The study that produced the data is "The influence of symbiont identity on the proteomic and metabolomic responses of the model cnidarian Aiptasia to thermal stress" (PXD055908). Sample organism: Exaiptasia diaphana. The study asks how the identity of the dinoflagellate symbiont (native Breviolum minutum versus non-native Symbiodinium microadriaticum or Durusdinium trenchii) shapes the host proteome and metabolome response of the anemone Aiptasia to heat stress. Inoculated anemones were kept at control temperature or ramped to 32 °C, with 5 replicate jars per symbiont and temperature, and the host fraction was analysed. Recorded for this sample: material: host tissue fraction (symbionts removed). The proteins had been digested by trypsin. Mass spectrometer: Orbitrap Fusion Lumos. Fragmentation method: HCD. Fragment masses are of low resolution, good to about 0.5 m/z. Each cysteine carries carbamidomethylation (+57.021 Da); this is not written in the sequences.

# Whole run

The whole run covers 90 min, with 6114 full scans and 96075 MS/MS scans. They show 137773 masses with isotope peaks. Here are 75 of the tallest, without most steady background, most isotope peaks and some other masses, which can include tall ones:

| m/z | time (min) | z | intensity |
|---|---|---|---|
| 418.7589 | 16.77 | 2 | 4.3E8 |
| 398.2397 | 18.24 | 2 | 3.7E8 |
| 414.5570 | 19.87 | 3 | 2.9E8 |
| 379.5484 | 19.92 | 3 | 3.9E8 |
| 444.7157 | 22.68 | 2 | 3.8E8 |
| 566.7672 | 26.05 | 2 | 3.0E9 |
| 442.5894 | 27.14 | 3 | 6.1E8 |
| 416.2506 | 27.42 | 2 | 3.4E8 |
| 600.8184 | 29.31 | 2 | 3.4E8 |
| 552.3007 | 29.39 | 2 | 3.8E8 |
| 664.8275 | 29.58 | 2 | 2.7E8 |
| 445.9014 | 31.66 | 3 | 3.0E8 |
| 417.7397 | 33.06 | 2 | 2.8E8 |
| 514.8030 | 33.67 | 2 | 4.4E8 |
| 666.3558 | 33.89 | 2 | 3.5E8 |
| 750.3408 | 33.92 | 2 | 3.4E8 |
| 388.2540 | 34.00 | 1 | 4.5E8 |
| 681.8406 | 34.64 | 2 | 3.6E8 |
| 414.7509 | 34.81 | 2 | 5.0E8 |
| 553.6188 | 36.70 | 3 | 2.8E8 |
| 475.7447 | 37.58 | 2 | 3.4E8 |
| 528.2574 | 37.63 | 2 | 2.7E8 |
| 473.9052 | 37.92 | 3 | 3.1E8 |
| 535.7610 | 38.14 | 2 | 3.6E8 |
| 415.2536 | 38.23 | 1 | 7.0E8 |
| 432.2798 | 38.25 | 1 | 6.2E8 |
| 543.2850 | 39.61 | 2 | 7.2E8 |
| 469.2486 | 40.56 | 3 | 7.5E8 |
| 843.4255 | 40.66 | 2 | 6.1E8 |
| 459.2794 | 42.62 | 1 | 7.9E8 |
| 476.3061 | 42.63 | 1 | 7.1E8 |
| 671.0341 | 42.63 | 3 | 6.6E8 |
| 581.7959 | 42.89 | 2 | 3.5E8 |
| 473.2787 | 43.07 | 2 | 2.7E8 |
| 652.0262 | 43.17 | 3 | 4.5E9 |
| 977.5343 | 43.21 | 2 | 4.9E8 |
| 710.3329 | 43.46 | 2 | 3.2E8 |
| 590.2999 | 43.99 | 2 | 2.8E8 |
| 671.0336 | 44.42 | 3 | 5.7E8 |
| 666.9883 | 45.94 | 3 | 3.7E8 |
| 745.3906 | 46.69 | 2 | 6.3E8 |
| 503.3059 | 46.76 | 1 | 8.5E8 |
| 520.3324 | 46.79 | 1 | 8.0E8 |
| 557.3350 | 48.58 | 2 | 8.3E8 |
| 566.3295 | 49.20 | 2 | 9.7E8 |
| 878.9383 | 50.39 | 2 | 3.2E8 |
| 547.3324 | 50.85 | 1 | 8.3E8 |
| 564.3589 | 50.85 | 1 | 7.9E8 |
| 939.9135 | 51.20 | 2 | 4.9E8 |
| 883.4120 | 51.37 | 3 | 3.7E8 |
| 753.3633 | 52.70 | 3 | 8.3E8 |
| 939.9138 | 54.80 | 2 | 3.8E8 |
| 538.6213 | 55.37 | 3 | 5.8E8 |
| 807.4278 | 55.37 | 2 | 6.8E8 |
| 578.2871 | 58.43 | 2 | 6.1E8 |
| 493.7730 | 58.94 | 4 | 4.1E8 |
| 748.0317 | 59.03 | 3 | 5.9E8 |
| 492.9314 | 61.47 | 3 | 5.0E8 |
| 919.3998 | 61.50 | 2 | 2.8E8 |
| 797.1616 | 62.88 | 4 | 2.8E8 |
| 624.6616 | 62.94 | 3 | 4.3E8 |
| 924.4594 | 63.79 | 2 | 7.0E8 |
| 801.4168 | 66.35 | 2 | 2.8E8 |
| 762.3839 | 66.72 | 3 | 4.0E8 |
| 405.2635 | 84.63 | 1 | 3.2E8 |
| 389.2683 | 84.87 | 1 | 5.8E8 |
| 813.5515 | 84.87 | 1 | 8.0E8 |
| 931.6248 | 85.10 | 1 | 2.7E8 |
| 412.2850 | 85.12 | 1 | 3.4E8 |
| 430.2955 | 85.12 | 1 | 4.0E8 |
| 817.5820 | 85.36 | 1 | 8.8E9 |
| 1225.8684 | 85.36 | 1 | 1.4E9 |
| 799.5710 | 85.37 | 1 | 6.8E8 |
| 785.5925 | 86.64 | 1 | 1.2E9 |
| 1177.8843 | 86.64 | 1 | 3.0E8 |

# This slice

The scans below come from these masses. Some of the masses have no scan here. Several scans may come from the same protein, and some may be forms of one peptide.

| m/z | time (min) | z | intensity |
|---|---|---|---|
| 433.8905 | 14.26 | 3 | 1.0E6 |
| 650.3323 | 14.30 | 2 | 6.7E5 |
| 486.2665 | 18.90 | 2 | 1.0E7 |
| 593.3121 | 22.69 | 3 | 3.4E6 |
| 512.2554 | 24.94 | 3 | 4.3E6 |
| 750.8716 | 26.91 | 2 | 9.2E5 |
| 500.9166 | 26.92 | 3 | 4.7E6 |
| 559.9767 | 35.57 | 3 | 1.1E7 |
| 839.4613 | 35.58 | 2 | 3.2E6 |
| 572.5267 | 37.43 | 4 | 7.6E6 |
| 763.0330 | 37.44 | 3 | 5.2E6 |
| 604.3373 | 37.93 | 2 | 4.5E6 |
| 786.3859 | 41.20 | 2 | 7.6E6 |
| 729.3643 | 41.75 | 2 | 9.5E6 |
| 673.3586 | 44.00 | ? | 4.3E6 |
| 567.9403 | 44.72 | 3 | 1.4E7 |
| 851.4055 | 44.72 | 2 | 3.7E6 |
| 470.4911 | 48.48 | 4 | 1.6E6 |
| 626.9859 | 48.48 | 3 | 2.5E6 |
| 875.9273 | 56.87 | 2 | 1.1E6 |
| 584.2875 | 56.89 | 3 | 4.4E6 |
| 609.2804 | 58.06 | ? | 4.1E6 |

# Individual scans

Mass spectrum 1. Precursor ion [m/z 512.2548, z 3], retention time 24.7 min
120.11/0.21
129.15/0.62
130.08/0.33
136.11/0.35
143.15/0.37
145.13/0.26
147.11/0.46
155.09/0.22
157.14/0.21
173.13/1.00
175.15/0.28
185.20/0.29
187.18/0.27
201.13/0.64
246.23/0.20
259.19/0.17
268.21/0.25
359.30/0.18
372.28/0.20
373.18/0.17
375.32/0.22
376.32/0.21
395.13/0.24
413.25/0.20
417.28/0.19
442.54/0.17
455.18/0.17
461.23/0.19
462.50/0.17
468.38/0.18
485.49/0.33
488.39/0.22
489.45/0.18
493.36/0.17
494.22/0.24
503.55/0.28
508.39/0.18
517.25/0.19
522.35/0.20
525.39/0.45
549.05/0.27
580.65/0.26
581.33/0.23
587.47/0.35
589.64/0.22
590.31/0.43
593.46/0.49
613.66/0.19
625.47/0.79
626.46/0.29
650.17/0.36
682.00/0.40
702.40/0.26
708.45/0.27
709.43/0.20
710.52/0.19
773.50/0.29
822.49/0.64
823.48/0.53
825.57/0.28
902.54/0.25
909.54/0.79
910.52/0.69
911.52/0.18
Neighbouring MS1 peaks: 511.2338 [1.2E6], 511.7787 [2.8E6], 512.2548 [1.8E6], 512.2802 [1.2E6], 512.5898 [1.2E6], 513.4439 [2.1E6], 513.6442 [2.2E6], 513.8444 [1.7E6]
Suggested sequence: ATLAEM(ox)EADGLKNR
Match confidence: high, 99%
Competing matches: none close
Protein: Tropomyosin (A0A913X382)
Peaks accounted for: 145.13: a(2) or y(2)(2+), 155.09: b(2)-H2O, 157.14: y(1)-H2O, 173.13: b(2), 175.15: y(1), 268.21: b(3)-H2O, 417.28: y(3) or b(8)(2+), 455.18: y(12)(3+), 468.38: b(5)-H2O, 503.55: b(10)(2+), 525.39: y(9)(2+), 587.47: y(5), 625.47: y(11)(2+), 682.00: y(12)(2+), 702.40: y(6), 773.50: y(7), 902.54: y(8)

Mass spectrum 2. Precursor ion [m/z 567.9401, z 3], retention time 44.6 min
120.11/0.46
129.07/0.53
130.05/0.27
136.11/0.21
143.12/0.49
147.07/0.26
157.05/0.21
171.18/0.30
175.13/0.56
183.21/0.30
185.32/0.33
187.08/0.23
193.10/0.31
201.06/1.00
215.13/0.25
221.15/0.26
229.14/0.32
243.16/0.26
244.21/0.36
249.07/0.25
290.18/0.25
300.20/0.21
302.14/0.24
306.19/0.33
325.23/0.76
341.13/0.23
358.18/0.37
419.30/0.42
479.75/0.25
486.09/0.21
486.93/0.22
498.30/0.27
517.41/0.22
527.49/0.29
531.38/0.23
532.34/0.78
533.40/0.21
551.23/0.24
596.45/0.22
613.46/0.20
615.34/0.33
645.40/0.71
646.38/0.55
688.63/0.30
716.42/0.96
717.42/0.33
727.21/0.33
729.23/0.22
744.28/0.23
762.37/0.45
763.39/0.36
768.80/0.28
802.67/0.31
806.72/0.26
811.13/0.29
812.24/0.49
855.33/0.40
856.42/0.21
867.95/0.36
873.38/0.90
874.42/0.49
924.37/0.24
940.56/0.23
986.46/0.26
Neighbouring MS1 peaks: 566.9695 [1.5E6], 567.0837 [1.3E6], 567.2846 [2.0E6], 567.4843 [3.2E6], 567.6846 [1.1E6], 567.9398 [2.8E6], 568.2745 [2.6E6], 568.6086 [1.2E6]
Suggested sequence: EFEHSDQIALLEDR
Match confidence: high, 99%
Competing matches: none close
Protein: Tropomyosin (A0A913X382)
Peaks accounted for: 120.11: Imm-F, 175.13: y(1), 249.07: a(2), 290.18: y(2), 419.30: y(3), 479.75: y(8)(2+), 532.34: y(4), 533.40: y(4) 13C, 645.40: y(5), 716.42: y(6), 717.42: y(6) 13C, 873.38: b(7), 874.42: b(7) 13C, 940.56: y(8)-NH3, 986.46: b(8)

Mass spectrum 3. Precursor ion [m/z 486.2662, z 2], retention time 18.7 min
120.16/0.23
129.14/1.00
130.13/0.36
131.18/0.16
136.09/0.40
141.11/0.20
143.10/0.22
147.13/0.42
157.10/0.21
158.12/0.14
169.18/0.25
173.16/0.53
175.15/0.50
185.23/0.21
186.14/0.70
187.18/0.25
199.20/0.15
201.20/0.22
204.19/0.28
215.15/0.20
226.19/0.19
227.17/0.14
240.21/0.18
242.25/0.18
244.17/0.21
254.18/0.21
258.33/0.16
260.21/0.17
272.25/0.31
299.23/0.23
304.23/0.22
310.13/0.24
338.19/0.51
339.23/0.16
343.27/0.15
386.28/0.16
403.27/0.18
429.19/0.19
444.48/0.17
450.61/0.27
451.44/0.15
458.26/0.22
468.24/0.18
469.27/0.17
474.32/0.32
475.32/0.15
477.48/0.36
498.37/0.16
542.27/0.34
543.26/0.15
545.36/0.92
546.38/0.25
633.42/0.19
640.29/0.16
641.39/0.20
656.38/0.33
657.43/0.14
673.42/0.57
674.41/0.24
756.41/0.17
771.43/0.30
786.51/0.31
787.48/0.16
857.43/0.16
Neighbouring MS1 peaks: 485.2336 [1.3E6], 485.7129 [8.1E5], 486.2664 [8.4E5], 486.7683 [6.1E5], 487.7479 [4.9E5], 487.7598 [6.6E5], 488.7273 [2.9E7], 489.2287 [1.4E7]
Suggested sequence: ANLQAAVER
Match confidence: high, 99%
Competing matches: none close
Protein: Tropomyosin (A0A913X382)
Peaks accounted for: 169.18: b(2)-NH3, 175.15: y(1), 186.14: b(2), 299.23: b(3), 304.23: y(2), 386.28: y(3)-NH3, 403.27: y(3), 474.32: y(4), 477.48: precursor-H2O(2+), 498.37: b(5), 545.36: y(5), 546.38: y(5) 13C, 673.42: y(6), 674.41: y(6) 13C, 786.51: y(7), 787.48: y(7) 13C

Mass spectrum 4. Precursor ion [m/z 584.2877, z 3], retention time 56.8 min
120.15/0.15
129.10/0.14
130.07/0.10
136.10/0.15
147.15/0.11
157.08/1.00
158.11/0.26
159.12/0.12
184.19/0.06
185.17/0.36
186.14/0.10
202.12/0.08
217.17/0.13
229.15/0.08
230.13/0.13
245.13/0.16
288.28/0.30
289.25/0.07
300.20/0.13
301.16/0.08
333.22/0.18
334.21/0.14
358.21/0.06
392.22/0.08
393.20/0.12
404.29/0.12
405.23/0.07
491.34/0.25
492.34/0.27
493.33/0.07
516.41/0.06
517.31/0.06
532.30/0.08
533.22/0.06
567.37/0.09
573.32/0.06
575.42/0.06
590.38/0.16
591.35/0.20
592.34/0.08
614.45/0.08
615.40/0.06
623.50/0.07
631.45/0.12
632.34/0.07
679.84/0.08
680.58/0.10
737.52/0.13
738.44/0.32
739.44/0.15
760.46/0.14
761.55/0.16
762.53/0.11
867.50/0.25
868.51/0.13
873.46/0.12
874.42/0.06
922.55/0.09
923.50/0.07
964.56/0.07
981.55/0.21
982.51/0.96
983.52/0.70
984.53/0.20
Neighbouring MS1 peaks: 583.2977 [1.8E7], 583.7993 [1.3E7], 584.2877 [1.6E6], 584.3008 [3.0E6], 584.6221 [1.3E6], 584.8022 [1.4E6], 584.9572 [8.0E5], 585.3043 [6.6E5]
Suggested sequence: NDYLEDKIEDLDLR
Match confidence: high, 99%
Competing matches: none close
Protein: Tropomyosin (A0A913X382)
Peaks accounted for: 136.10: Imm-Y, 157.08: y(1)-H2O, 230.13: b(2), 288.28: y(2), 393.20: b(3), 516.41: y(4), 623.50: y(10)(2+), 631.45: y(5), 679.84: y(11)(2+), 760.46: y(6), 761.55: y(12)(2+), 873.46: y(7), 874.42: y(7) 13C

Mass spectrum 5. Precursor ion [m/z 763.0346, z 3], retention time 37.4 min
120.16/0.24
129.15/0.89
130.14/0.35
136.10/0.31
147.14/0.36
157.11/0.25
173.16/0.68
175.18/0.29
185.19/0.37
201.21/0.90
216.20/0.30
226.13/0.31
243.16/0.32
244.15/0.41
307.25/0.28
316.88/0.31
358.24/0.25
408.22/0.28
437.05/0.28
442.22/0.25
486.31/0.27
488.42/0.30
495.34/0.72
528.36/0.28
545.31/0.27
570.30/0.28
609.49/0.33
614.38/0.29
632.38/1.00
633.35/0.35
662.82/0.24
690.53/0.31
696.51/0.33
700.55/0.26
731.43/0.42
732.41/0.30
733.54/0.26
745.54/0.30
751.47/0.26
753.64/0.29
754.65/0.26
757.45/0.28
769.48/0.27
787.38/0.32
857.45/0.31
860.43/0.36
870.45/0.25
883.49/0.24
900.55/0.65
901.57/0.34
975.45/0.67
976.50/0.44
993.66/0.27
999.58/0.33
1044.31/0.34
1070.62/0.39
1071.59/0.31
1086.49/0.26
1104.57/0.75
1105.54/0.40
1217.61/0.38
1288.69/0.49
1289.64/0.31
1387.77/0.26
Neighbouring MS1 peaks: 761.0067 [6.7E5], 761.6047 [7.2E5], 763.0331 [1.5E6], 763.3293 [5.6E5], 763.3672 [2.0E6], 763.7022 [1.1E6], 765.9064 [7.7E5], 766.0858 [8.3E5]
Suggested sequence: AETNENKIVALEDEVHSTCK
Match confidence: high, 99%
Competing matches: none close
Protein: Tropomyosin (A0A913X382)
Peaks accounted for: 129.15: y(1)-H2O, 147.14: y(1), 173.16: a(2), 201.21: b(2), 307.25: y(2), 316.88: y(5)(2+), 408.22: y(3), 488.42: y(8)(2+), 495.34: y(4), 528.36: b(5)-NH3, 545.31: b(5), 609.49: y(10)(2+), 614.38: y(5)-H2O, 632.38: y(5), 633.35: y(5) 13C, 662.82: y(17)(3+), 696.51: y(18)(3+), 731.43: y(6), 757.45: precursor-H2O(3+), 769.48: b(7)-H2O, 787.38: b(7), 860.43: y(7), 883.49: b(8)-NH3, 900.55: b(8), 901.57: b(8) 13C, 975.45: y(8), 976.50: y(8) 13C, 993.66: y(17)(2+), 999.58: b(9), 1044.31: y(18)(2+), 1070.62: b(10), 1071.59: b(10) 13C, 1086.49: y(9)-H2O, 1104.57: y(9), 1105.54: y(9) 13C, 1217.61: y(10), 1288.69: y(11), 1289.64: y(11) 13C, 1387.77: y(12)

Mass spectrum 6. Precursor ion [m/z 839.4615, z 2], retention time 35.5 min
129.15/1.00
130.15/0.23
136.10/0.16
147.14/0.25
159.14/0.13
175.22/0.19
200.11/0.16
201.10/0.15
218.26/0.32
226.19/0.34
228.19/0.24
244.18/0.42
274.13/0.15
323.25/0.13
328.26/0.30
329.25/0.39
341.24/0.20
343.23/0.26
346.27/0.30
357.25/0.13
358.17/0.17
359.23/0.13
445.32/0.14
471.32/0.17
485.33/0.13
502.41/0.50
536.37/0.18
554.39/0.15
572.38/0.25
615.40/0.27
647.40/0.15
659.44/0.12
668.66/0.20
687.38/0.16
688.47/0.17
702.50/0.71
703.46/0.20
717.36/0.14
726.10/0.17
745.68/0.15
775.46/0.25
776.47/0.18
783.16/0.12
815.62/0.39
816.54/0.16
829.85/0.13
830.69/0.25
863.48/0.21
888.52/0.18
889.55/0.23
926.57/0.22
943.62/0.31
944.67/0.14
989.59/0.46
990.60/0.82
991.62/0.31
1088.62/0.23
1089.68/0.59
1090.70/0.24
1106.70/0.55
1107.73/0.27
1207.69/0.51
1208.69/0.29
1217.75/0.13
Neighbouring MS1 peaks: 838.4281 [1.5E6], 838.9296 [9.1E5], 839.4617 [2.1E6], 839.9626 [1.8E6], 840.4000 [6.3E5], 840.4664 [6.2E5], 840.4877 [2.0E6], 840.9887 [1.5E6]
Suggested sequence: INDKTYQISLGVQAK
Match confidence: high, 99%
Competing matches: none close
Protein: Tropomyosin (A0A913X382)
Peaks accounted for: 129.15: y(1)-H2O, 136.10: Imm-Y, 147.14: y(1), 200.11: a(2) or y(2)-H2O, 218.26: y(2), 228.19: b(2), 328.26: y(3)-H2O, 329.25: y(3)-NH3, 343.23: b(3), 346.27: y(3), 445.32: y(4), 471.32: b(4), 485.33: y(5)-NH3, 502.41: y(5), 554.39: b(5)-H2O, 572.38: b(5), 615.40: y(6), 668.66: y(12)(2+), 702.50: y(7), 703.46: y(7) 13C, 717.36: b(6)-H2O, 726.10: y(13)(2+), 783.16: y(14)(2+), 815.62: y(8), 816.54: y(8) 13C, 830.69: precursor-H2O(2+), 863.48: b(7), 926.57: y(9)-NH3, 943.62: y(9), 944.67: y(9) 13C, 1088.62: y(10)-H2O, 1089.68: y(10)-NH3, 1090.70: y(10)-NH3 13C, 1106.70: y(10), 1107.73: y(10) 13C, 1207.69: y(11), 1208.69: y(11) 13C

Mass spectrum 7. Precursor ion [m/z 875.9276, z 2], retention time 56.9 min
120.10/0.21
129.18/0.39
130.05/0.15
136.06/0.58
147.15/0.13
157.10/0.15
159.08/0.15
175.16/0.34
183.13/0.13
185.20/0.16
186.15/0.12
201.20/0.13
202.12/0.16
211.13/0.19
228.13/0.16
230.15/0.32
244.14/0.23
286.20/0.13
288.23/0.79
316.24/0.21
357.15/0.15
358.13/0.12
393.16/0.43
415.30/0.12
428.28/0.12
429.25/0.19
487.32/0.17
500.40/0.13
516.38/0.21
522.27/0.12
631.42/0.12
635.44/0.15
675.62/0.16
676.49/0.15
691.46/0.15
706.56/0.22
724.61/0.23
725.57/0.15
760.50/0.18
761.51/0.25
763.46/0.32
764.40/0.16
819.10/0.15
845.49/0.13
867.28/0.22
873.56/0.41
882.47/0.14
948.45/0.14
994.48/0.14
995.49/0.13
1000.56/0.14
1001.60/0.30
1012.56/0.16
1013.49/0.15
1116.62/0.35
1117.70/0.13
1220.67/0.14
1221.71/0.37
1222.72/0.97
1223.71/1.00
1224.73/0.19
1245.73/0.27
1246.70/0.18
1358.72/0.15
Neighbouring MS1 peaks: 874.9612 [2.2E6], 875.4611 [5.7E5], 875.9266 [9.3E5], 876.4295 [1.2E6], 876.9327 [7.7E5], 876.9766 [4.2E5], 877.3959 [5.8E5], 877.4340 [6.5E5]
Same neutral mass as scan 4, in a different charge state and at about the same time. Recurring here: scan 4's b(2), b(3), y(2), y(4), y(5), y(6), y(7) and y(12)(2+).
Suggested sequence: NDYLEDKIEDLDLR
Match confidence: high, 99%
Competing matches: none close
Protein: Tropomyosin (A0A913X382)
Peaks accounted for: 136.06: Imm-Y, 157.10: y(1)-H2O, 175.16: y(1), 202.12: a(2), 230.15: b(2), 288.23: y(2), 393.16: b(3), 516.38: y(4), 631.42: y(5), 635.44: b(5), 760.50: y(6), 761.51: y(12)(2+), 819.10: y(13)(2+), 873.56: y(7), 1001.60: y(8), 1116.62: y(9), 1117.70: y(9) 13C, 1245.73: y(10), 1246.70: y(10) 13C, 1358.72: y(11)

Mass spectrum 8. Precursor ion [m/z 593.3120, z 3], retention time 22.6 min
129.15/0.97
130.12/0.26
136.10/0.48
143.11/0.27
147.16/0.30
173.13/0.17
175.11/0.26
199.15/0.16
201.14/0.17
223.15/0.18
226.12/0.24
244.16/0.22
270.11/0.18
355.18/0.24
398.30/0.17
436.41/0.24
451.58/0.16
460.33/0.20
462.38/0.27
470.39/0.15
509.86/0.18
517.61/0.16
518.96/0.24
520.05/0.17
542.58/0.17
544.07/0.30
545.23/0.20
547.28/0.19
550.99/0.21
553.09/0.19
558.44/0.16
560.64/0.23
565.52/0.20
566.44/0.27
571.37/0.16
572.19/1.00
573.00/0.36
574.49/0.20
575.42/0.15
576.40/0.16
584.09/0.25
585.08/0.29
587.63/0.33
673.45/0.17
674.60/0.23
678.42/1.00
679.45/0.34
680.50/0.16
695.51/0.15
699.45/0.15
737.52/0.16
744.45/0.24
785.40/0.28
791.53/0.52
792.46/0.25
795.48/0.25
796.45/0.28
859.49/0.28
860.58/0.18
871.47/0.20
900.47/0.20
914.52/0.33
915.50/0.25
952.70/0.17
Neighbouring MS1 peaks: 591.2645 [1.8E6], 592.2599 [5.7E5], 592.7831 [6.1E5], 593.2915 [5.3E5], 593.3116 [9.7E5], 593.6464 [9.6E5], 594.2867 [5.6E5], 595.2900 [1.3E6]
Suggested sequence: RLQM(ox)QADKLSESLSR
Match confidence: high, 99%
Competing matches: none close
Protein: Tropomyosin (A0A913X382)
Peaks accounted for: 129.15: a(1), 175.11: y(1), 244.16: y(2)-H2O, 398.30: b(3), 460.33: y(8)(2+), 462.38: y(4), 550.99: b(9)(2+), 587.63: precursor-H2O(3+), 673.45: b(5), 678.42: y(6), 679.45: y(6) 13C, 744.45: b(6), 791.53: y(7), 792.46: y(7) 13C, 859.49: b(7), 860.58: b(7) 13C

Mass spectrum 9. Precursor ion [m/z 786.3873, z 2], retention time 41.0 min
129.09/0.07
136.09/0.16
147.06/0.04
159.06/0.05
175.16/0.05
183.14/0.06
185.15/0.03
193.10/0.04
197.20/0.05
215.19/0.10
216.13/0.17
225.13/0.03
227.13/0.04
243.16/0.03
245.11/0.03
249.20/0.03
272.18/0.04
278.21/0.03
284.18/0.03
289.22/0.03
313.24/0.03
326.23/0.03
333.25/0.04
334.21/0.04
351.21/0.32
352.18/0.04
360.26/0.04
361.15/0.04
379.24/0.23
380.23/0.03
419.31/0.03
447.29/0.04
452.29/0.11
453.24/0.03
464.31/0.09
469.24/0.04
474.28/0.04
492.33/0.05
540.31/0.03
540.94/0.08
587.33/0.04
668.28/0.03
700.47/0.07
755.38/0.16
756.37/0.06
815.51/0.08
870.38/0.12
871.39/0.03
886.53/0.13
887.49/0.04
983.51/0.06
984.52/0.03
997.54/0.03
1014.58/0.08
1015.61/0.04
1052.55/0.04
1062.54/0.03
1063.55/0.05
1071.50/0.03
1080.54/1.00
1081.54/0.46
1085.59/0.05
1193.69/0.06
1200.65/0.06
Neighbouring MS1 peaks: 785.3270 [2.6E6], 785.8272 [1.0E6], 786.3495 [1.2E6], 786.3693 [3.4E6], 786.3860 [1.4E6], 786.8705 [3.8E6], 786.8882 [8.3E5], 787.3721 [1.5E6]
Suggested sequence: ELEDAQADLNIARN
Match confidence: high, 99%
Competing matches: none close
Protein: Tropomyosin (A0A913X382)
Peaks accounted for: 215.19: a(2), 225.13: b(2)-H2O, 243.16: b(2), 272.18: y(2)-NH3, 289.22: y(2), 360.26: y(3), 469.24: b(4)-H2O, 540.31: b(5)-H2O, 587.33: y(5), 668.28: b(6)-H2O, 700.47: y(6), 815.51: y(7), 886.53: y(8), 887.49: y(8) 13C, 997.54: y(9)-NH3, 1014.58: y(9), 1015.61: y(9) 13C, 1071.50: a(10), 1085.59: y(10), 1200.65: y(11)

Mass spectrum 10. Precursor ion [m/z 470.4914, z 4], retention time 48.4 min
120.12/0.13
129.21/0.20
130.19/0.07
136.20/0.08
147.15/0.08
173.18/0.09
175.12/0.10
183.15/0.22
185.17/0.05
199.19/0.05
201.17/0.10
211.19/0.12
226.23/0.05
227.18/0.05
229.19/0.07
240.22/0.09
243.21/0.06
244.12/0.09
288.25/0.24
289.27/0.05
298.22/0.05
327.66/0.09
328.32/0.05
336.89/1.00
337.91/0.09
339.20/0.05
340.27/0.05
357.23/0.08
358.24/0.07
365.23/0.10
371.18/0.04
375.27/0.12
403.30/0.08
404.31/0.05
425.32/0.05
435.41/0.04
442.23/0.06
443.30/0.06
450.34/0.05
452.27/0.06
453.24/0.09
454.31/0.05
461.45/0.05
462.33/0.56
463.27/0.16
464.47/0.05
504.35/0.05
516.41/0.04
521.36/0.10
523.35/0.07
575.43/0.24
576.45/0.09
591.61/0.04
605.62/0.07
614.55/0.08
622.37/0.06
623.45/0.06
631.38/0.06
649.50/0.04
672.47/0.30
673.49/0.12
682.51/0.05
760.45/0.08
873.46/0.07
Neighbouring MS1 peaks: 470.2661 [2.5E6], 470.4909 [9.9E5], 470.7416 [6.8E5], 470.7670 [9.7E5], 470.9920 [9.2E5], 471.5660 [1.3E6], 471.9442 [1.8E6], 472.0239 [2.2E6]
Compared with scan 4, the neutral mass is about 128.10 Da heavier. Recurring here: scan 4's y(2), y(4), y(5), y(6) and y(7). Shifted by that mass: scan 4's b(3) to 521.36 (b(4) here).
Suggested sequence: KNDYLEDKIEDLDLR
Match confidence: high, 99%
Competing matches: none close
Protein: Tropomyosin (A0A913X382)
Peaks accounted for: 136.20: Imm-Y, 175.12: y(1), 226.23: b(2)-NH3, 243.21: b(2), 288.25: y(2), 403.30: y(3), 516.41: y(4), 521.36: b(4), 631.38: y(5), 682.51: b(11)(2+), 760.45: y(6), 873.46: y(7)

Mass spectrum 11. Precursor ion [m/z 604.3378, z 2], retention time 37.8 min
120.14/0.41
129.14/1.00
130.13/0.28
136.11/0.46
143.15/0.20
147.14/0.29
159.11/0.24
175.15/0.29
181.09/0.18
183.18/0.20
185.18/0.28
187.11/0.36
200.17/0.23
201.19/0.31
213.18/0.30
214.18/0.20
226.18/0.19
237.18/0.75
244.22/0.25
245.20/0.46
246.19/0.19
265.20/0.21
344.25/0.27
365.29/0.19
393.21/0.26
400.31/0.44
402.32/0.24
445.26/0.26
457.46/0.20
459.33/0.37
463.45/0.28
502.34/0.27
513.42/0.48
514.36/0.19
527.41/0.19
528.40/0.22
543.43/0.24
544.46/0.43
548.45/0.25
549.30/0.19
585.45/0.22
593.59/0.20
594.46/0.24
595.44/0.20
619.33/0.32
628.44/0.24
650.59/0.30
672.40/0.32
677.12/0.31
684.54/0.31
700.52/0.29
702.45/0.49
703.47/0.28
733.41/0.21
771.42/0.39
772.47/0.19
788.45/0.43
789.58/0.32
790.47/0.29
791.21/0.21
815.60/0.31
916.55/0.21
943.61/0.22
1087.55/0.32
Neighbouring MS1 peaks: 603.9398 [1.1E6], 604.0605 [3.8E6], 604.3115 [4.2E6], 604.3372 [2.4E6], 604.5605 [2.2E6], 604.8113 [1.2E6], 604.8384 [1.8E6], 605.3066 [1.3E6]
Compared with scan 6, the neutral mass is about 470.25 Da lighter. Recurring here: that scan's y(1), y(4), y(5), y(7), y(8) and y(9). Shifted by that mass: scan 6's b(7) to 393.21 (b(3) here).
Suggested sequence: TYQISLGVQAK
Match confidence: high, 99%
Competing matches: none close
Protein: Tropomyosin (A0A913X382)
Peaks accounted for: 129.14: y(1)-H2O, 136.11: Imm-Y, 147.14: y(1), 200.17: y(2)-H2O, 237.18: a(2), 265.20: b(2), 365.29: a(3), 393.21: b(3), 445.26: y(4), 502.34: y(5), 702.45: y(7), 703.47: y(7) 13C, 815.60: y(8), 943.61: y(9)

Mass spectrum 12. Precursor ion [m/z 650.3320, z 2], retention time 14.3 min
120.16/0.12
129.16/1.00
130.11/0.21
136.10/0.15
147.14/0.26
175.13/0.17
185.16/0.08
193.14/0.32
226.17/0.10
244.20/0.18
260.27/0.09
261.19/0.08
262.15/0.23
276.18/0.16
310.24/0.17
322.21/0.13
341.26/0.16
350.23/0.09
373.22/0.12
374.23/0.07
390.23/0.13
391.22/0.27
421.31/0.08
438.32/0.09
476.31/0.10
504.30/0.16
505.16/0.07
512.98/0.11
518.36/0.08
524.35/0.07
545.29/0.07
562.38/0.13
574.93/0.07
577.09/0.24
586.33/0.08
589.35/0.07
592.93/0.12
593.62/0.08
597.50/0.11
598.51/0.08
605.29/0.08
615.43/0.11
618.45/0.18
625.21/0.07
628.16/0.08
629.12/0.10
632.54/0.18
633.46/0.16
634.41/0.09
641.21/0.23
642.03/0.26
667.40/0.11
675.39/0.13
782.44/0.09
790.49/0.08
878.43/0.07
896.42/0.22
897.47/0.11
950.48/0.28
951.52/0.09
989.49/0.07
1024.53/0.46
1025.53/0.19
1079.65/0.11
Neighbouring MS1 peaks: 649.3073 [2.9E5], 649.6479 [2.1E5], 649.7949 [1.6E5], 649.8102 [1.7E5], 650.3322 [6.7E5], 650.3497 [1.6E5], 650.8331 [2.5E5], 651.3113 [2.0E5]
Suggested sequence: FKKNDYLEDK
Match confidence: high, 99%
Competing matches: none close
Protein: Tropomyosin (A0A913X382)
Peaks accounted for: 129.16: y(1)-H2O, 136.10: Imm-Y, 147.14: y(1), 244.20: y(2)-H2O, 262.15: y(2), 276.18: b(2), 373.22: y(3)-H2O, 391.22: y(3), 504.30: y(4), 505.16: y(4) 13C, 512.98: y(8)(2+), 518.36: b(4), 615.43: b(5)-H2O, 641.21: precursor-H2O(2+), 667.40: y(5), 782.44: y(6), 878.43: y(7)-H2O, 896.42: y(7), 897.47: y(7) 13C, 1024.53: y(8), 1025.53: y(8) 13C

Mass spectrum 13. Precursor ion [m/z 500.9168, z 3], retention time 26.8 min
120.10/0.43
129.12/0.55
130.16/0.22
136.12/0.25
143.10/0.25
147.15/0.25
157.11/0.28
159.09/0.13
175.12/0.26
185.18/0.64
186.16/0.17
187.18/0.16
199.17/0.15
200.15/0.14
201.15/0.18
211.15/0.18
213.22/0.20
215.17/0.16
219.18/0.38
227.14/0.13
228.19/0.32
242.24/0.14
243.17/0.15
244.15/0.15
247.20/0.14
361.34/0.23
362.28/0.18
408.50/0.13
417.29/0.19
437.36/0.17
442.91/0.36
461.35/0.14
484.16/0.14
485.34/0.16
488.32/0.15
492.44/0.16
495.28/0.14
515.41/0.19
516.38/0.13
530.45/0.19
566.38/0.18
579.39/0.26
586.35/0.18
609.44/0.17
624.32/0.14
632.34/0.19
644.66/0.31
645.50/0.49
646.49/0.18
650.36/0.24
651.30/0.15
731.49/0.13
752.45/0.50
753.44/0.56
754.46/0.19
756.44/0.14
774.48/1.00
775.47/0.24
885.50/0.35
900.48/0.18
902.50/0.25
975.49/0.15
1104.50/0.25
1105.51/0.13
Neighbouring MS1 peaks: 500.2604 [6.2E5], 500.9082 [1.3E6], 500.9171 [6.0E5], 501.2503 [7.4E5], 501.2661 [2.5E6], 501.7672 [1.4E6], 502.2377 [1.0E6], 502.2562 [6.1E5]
Compared with scan 5, the neutral mass is about 786.35 Da lighter. The peaks in common include scan 5's y(1), y(4), y(5), y(6), y(8), y(8)(2+), y(9) and y(10)(2+). Moved by the same mass: that scan's b(9) to 213.22 (b(2) here).
Suggested sequence: IVALEDEVHSTCK
Match confidence: high, 99%
Competing matches: none close
Protein: Tropomyosin (A0A913X382)
Peaks accounted for: 129.12: y(1)-H2O, 147.15: y(1), 185.18: a(2), 213.22: b(2), 488.32: y(8)(2+), 495.28: y(4), 609.44: y(10)(2+), 632.34: y(5), 644.66: y(11)(2+), 731.49: y(6), 752.45: b(7)-H2O, 975.49: y(8), 1104.50: y(9), 1105.51: y(9) 13C

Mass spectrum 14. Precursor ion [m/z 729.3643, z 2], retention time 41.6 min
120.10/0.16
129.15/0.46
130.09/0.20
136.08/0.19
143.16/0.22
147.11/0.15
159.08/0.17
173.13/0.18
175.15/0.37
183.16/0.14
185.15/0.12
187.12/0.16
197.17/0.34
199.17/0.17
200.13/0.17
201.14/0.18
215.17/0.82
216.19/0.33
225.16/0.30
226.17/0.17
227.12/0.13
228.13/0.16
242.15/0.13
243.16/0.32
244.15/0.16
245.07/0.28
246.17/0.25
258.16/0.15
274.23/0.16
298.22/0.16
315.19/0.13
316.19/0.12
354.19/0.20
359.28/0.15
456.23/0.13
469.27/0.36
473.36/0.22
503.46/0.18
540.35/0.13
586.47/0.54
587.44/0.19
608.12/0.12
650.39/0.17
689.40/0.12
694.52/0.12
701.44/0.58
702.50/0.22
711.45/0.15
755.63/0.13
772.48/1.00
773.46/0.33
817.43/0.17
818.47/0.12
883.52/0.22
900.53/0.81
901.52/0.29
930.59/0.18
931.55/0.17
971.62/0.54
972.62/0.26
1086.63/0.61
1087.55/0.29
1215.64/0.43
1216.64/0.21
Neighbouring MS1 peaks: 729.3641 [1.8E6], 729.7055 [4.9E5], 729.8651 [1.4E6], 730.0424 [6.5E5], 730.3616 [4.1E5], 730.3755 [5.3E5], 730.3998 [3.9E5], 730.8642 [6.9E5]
Against scan 9, this peptide measures about 114.05 Da lighter. Shared peaks include that scan's b(2). Shifted by that mass: that scan's y(2) to 175.15 (y(1) here), y(3) to 246.17 (y(2) here), y(5) to 473.36 (y(4) here), y(6) to 586.47 (y(5) here), y(7) to 701.44 (y(6) here).
Suggested sequence: ELEDAQADLNIAR
Match confidence: high, 99%
Competing matches: none close
Protein: Tropomyosin (A0A913X382)
Peaks accounted for: 175.15: y(1), 215.17: a(2), 225.16: b(2)-H2O, 243.16: b(2), 246.17: y(2), 354.19: b(3)-H2O, 359.28: y(3), 469.27: b(4)-H2O, 473.36: y(4), 540.35: b(5)-H2O, 586.47: y(5), 587.44: y(5) 13C, 701.44: y(6), 702.50: y(6) 13C, 772.48: y(7), 773.46: y(7) 13C, 883.52: y(8)-NH3, 900.53: y(8), 901.52: y(8) 13C, 971.62: y(9), 972.62: y(9) 13C, 1086.63: y(10), 1087.55: y(10) 13C, 1215.64: y(11), 1216.64: y(11) 13C

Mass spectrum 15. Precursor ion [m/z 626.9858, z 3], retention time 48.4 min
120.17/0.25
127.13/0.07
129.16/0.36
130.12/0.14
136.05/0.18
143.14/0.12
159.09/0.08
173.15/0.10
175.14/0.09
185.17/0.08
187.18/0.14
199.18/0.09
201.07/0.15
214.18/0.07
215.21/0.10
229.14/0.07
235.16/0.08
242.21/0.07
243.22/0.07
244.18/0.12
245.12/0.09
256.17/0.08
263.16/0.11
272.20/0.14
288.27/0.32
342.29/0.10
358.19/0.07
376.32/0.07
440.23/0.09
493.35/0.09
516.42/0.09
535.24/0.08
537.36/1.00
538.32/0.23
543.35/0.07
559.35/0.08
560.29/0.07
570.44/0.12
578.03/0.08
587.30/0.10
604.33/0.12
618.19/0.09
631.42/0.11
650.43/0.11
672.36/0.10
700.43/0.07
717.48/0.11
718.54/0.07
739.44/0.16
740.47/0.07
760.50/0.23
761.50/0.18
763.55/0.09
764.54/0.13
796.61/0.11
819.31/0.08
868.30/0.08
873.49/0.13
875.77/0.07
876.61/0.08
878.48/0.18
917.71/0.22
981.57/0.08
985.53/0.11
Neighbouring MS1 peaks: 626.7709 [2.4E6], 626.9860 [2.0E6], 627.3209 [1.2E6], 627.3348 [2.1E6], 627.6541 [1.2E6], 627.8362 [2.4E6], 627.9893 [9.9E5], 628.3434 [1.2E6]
The same neutral mass as scan 10, at another charge and at about the same time. Shared peaks include scan 10's b(2), y(1), y(2), y(4), y(5), y(6) and y(7).
Suggested sequence: KNDYLEDKIEDLDLR
Match confidence: high, 99%
Competing matches: none close
Protein: Tropomyosin (A0A913X382)
Peaks accounted for: 136.05: Imm-Y, 175.14: y(1), 215.21: a(2), 243.22: b(2), 288.27: y(2), 358.19: b(3), 516.42: y(4), 631.42: y(5), 760.50: y(6), 763.55: b(6), 796.61: b(13)(2+), 819.31: y(13)(2+), 873.49: y(7), 878.48: b(7)

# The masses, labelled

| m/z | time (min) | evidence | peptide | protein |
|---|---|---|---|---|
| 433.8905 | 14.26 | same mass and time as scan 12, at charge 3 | FKKNDYLEDK | Tropomyosin (A0A913X382) |
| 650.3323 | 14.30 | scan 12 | FKKNDYLEDK | Tropomyosin (A0A913X382) |
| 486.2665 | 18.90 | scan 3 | ANLQAAVER | Tropomyosin (A0A913X382) |
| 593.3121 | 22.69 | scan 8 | RLQM(ox)QADKLSESLSR | Tropomyosin (A0A913X382) |
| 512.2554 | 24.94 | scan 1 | ATLAEM(ox)EADGLKNR | Tropomyosin (A0A913X382) |
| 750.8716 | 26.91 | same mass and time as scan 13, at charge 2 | IVALEDEVHSTCK | Tropomyosin (A0A913X382) |
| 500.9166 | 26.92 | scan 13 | IVALEDEVHSTCK | Tropomyosin (A0A913X382) |
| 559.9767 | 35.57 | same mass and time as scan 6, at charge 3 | INDKTYQISLGVQAK | Tropomyosin (A0A913X382) |
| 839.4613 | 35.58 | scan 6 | INDKTYQISLGVQAK | Tropomyosin (A0A913X382) |
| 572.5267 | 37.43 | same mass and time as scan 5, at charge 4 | AETNENKIVALEDEVHSTCK | Tropomyosin (A0A913X382) |
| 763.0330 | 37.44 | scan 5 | AETNENKIVALEDEVHSTCK | Tropomyosin (A0A913X382) |
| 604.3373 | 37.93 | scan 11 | TYQISLGVQAK | Tropomyosin (A0A913X382) |
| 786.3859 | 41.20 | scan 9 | ELEDAQADLNIARN | Tropomyosin (A0A913X382) |
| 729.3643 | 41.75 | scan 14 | ELEDAQADLNIAR | Tropomyosin (A0A913X382) |
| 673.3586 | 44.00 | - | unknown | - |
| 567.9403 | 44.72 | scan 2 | EFEHSDQIALLEDR | Tropomyosin (A0A913X382) |
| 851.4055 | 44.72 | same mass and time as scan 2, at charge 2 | EFEHSDQIALLEDR | Tropomyosin (A0A913X382) |
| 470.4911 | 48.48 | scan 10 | KNDYLEDKIEDLDLR | Tropomyosin (A0A913X382) |
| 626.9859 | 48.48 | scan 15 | KNDYLEDKIEDLDLR | Tropomyosin (A0A913X382) |
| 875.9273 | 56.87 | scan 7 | NDYLEDKIEDLDLR | Tropomyosin (A0A913X382) |
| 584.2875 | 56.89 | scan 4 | NDYLEDKIEDLDLR | Tropomyosin (A0A913X382) |
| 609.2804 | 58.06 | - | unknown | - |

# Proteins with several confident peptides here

- Scans 1, 2, 3, 4, 5, 6, 7, 8, 9, 10, 11, 12, 13, 14 and 15: 13 peptides of Tropomyosin (A0A913X382). These scans cover residues 36-49, 60-74, 92-105, 132-160, 173-189, 206-220 and 231-244 of its 244 residues.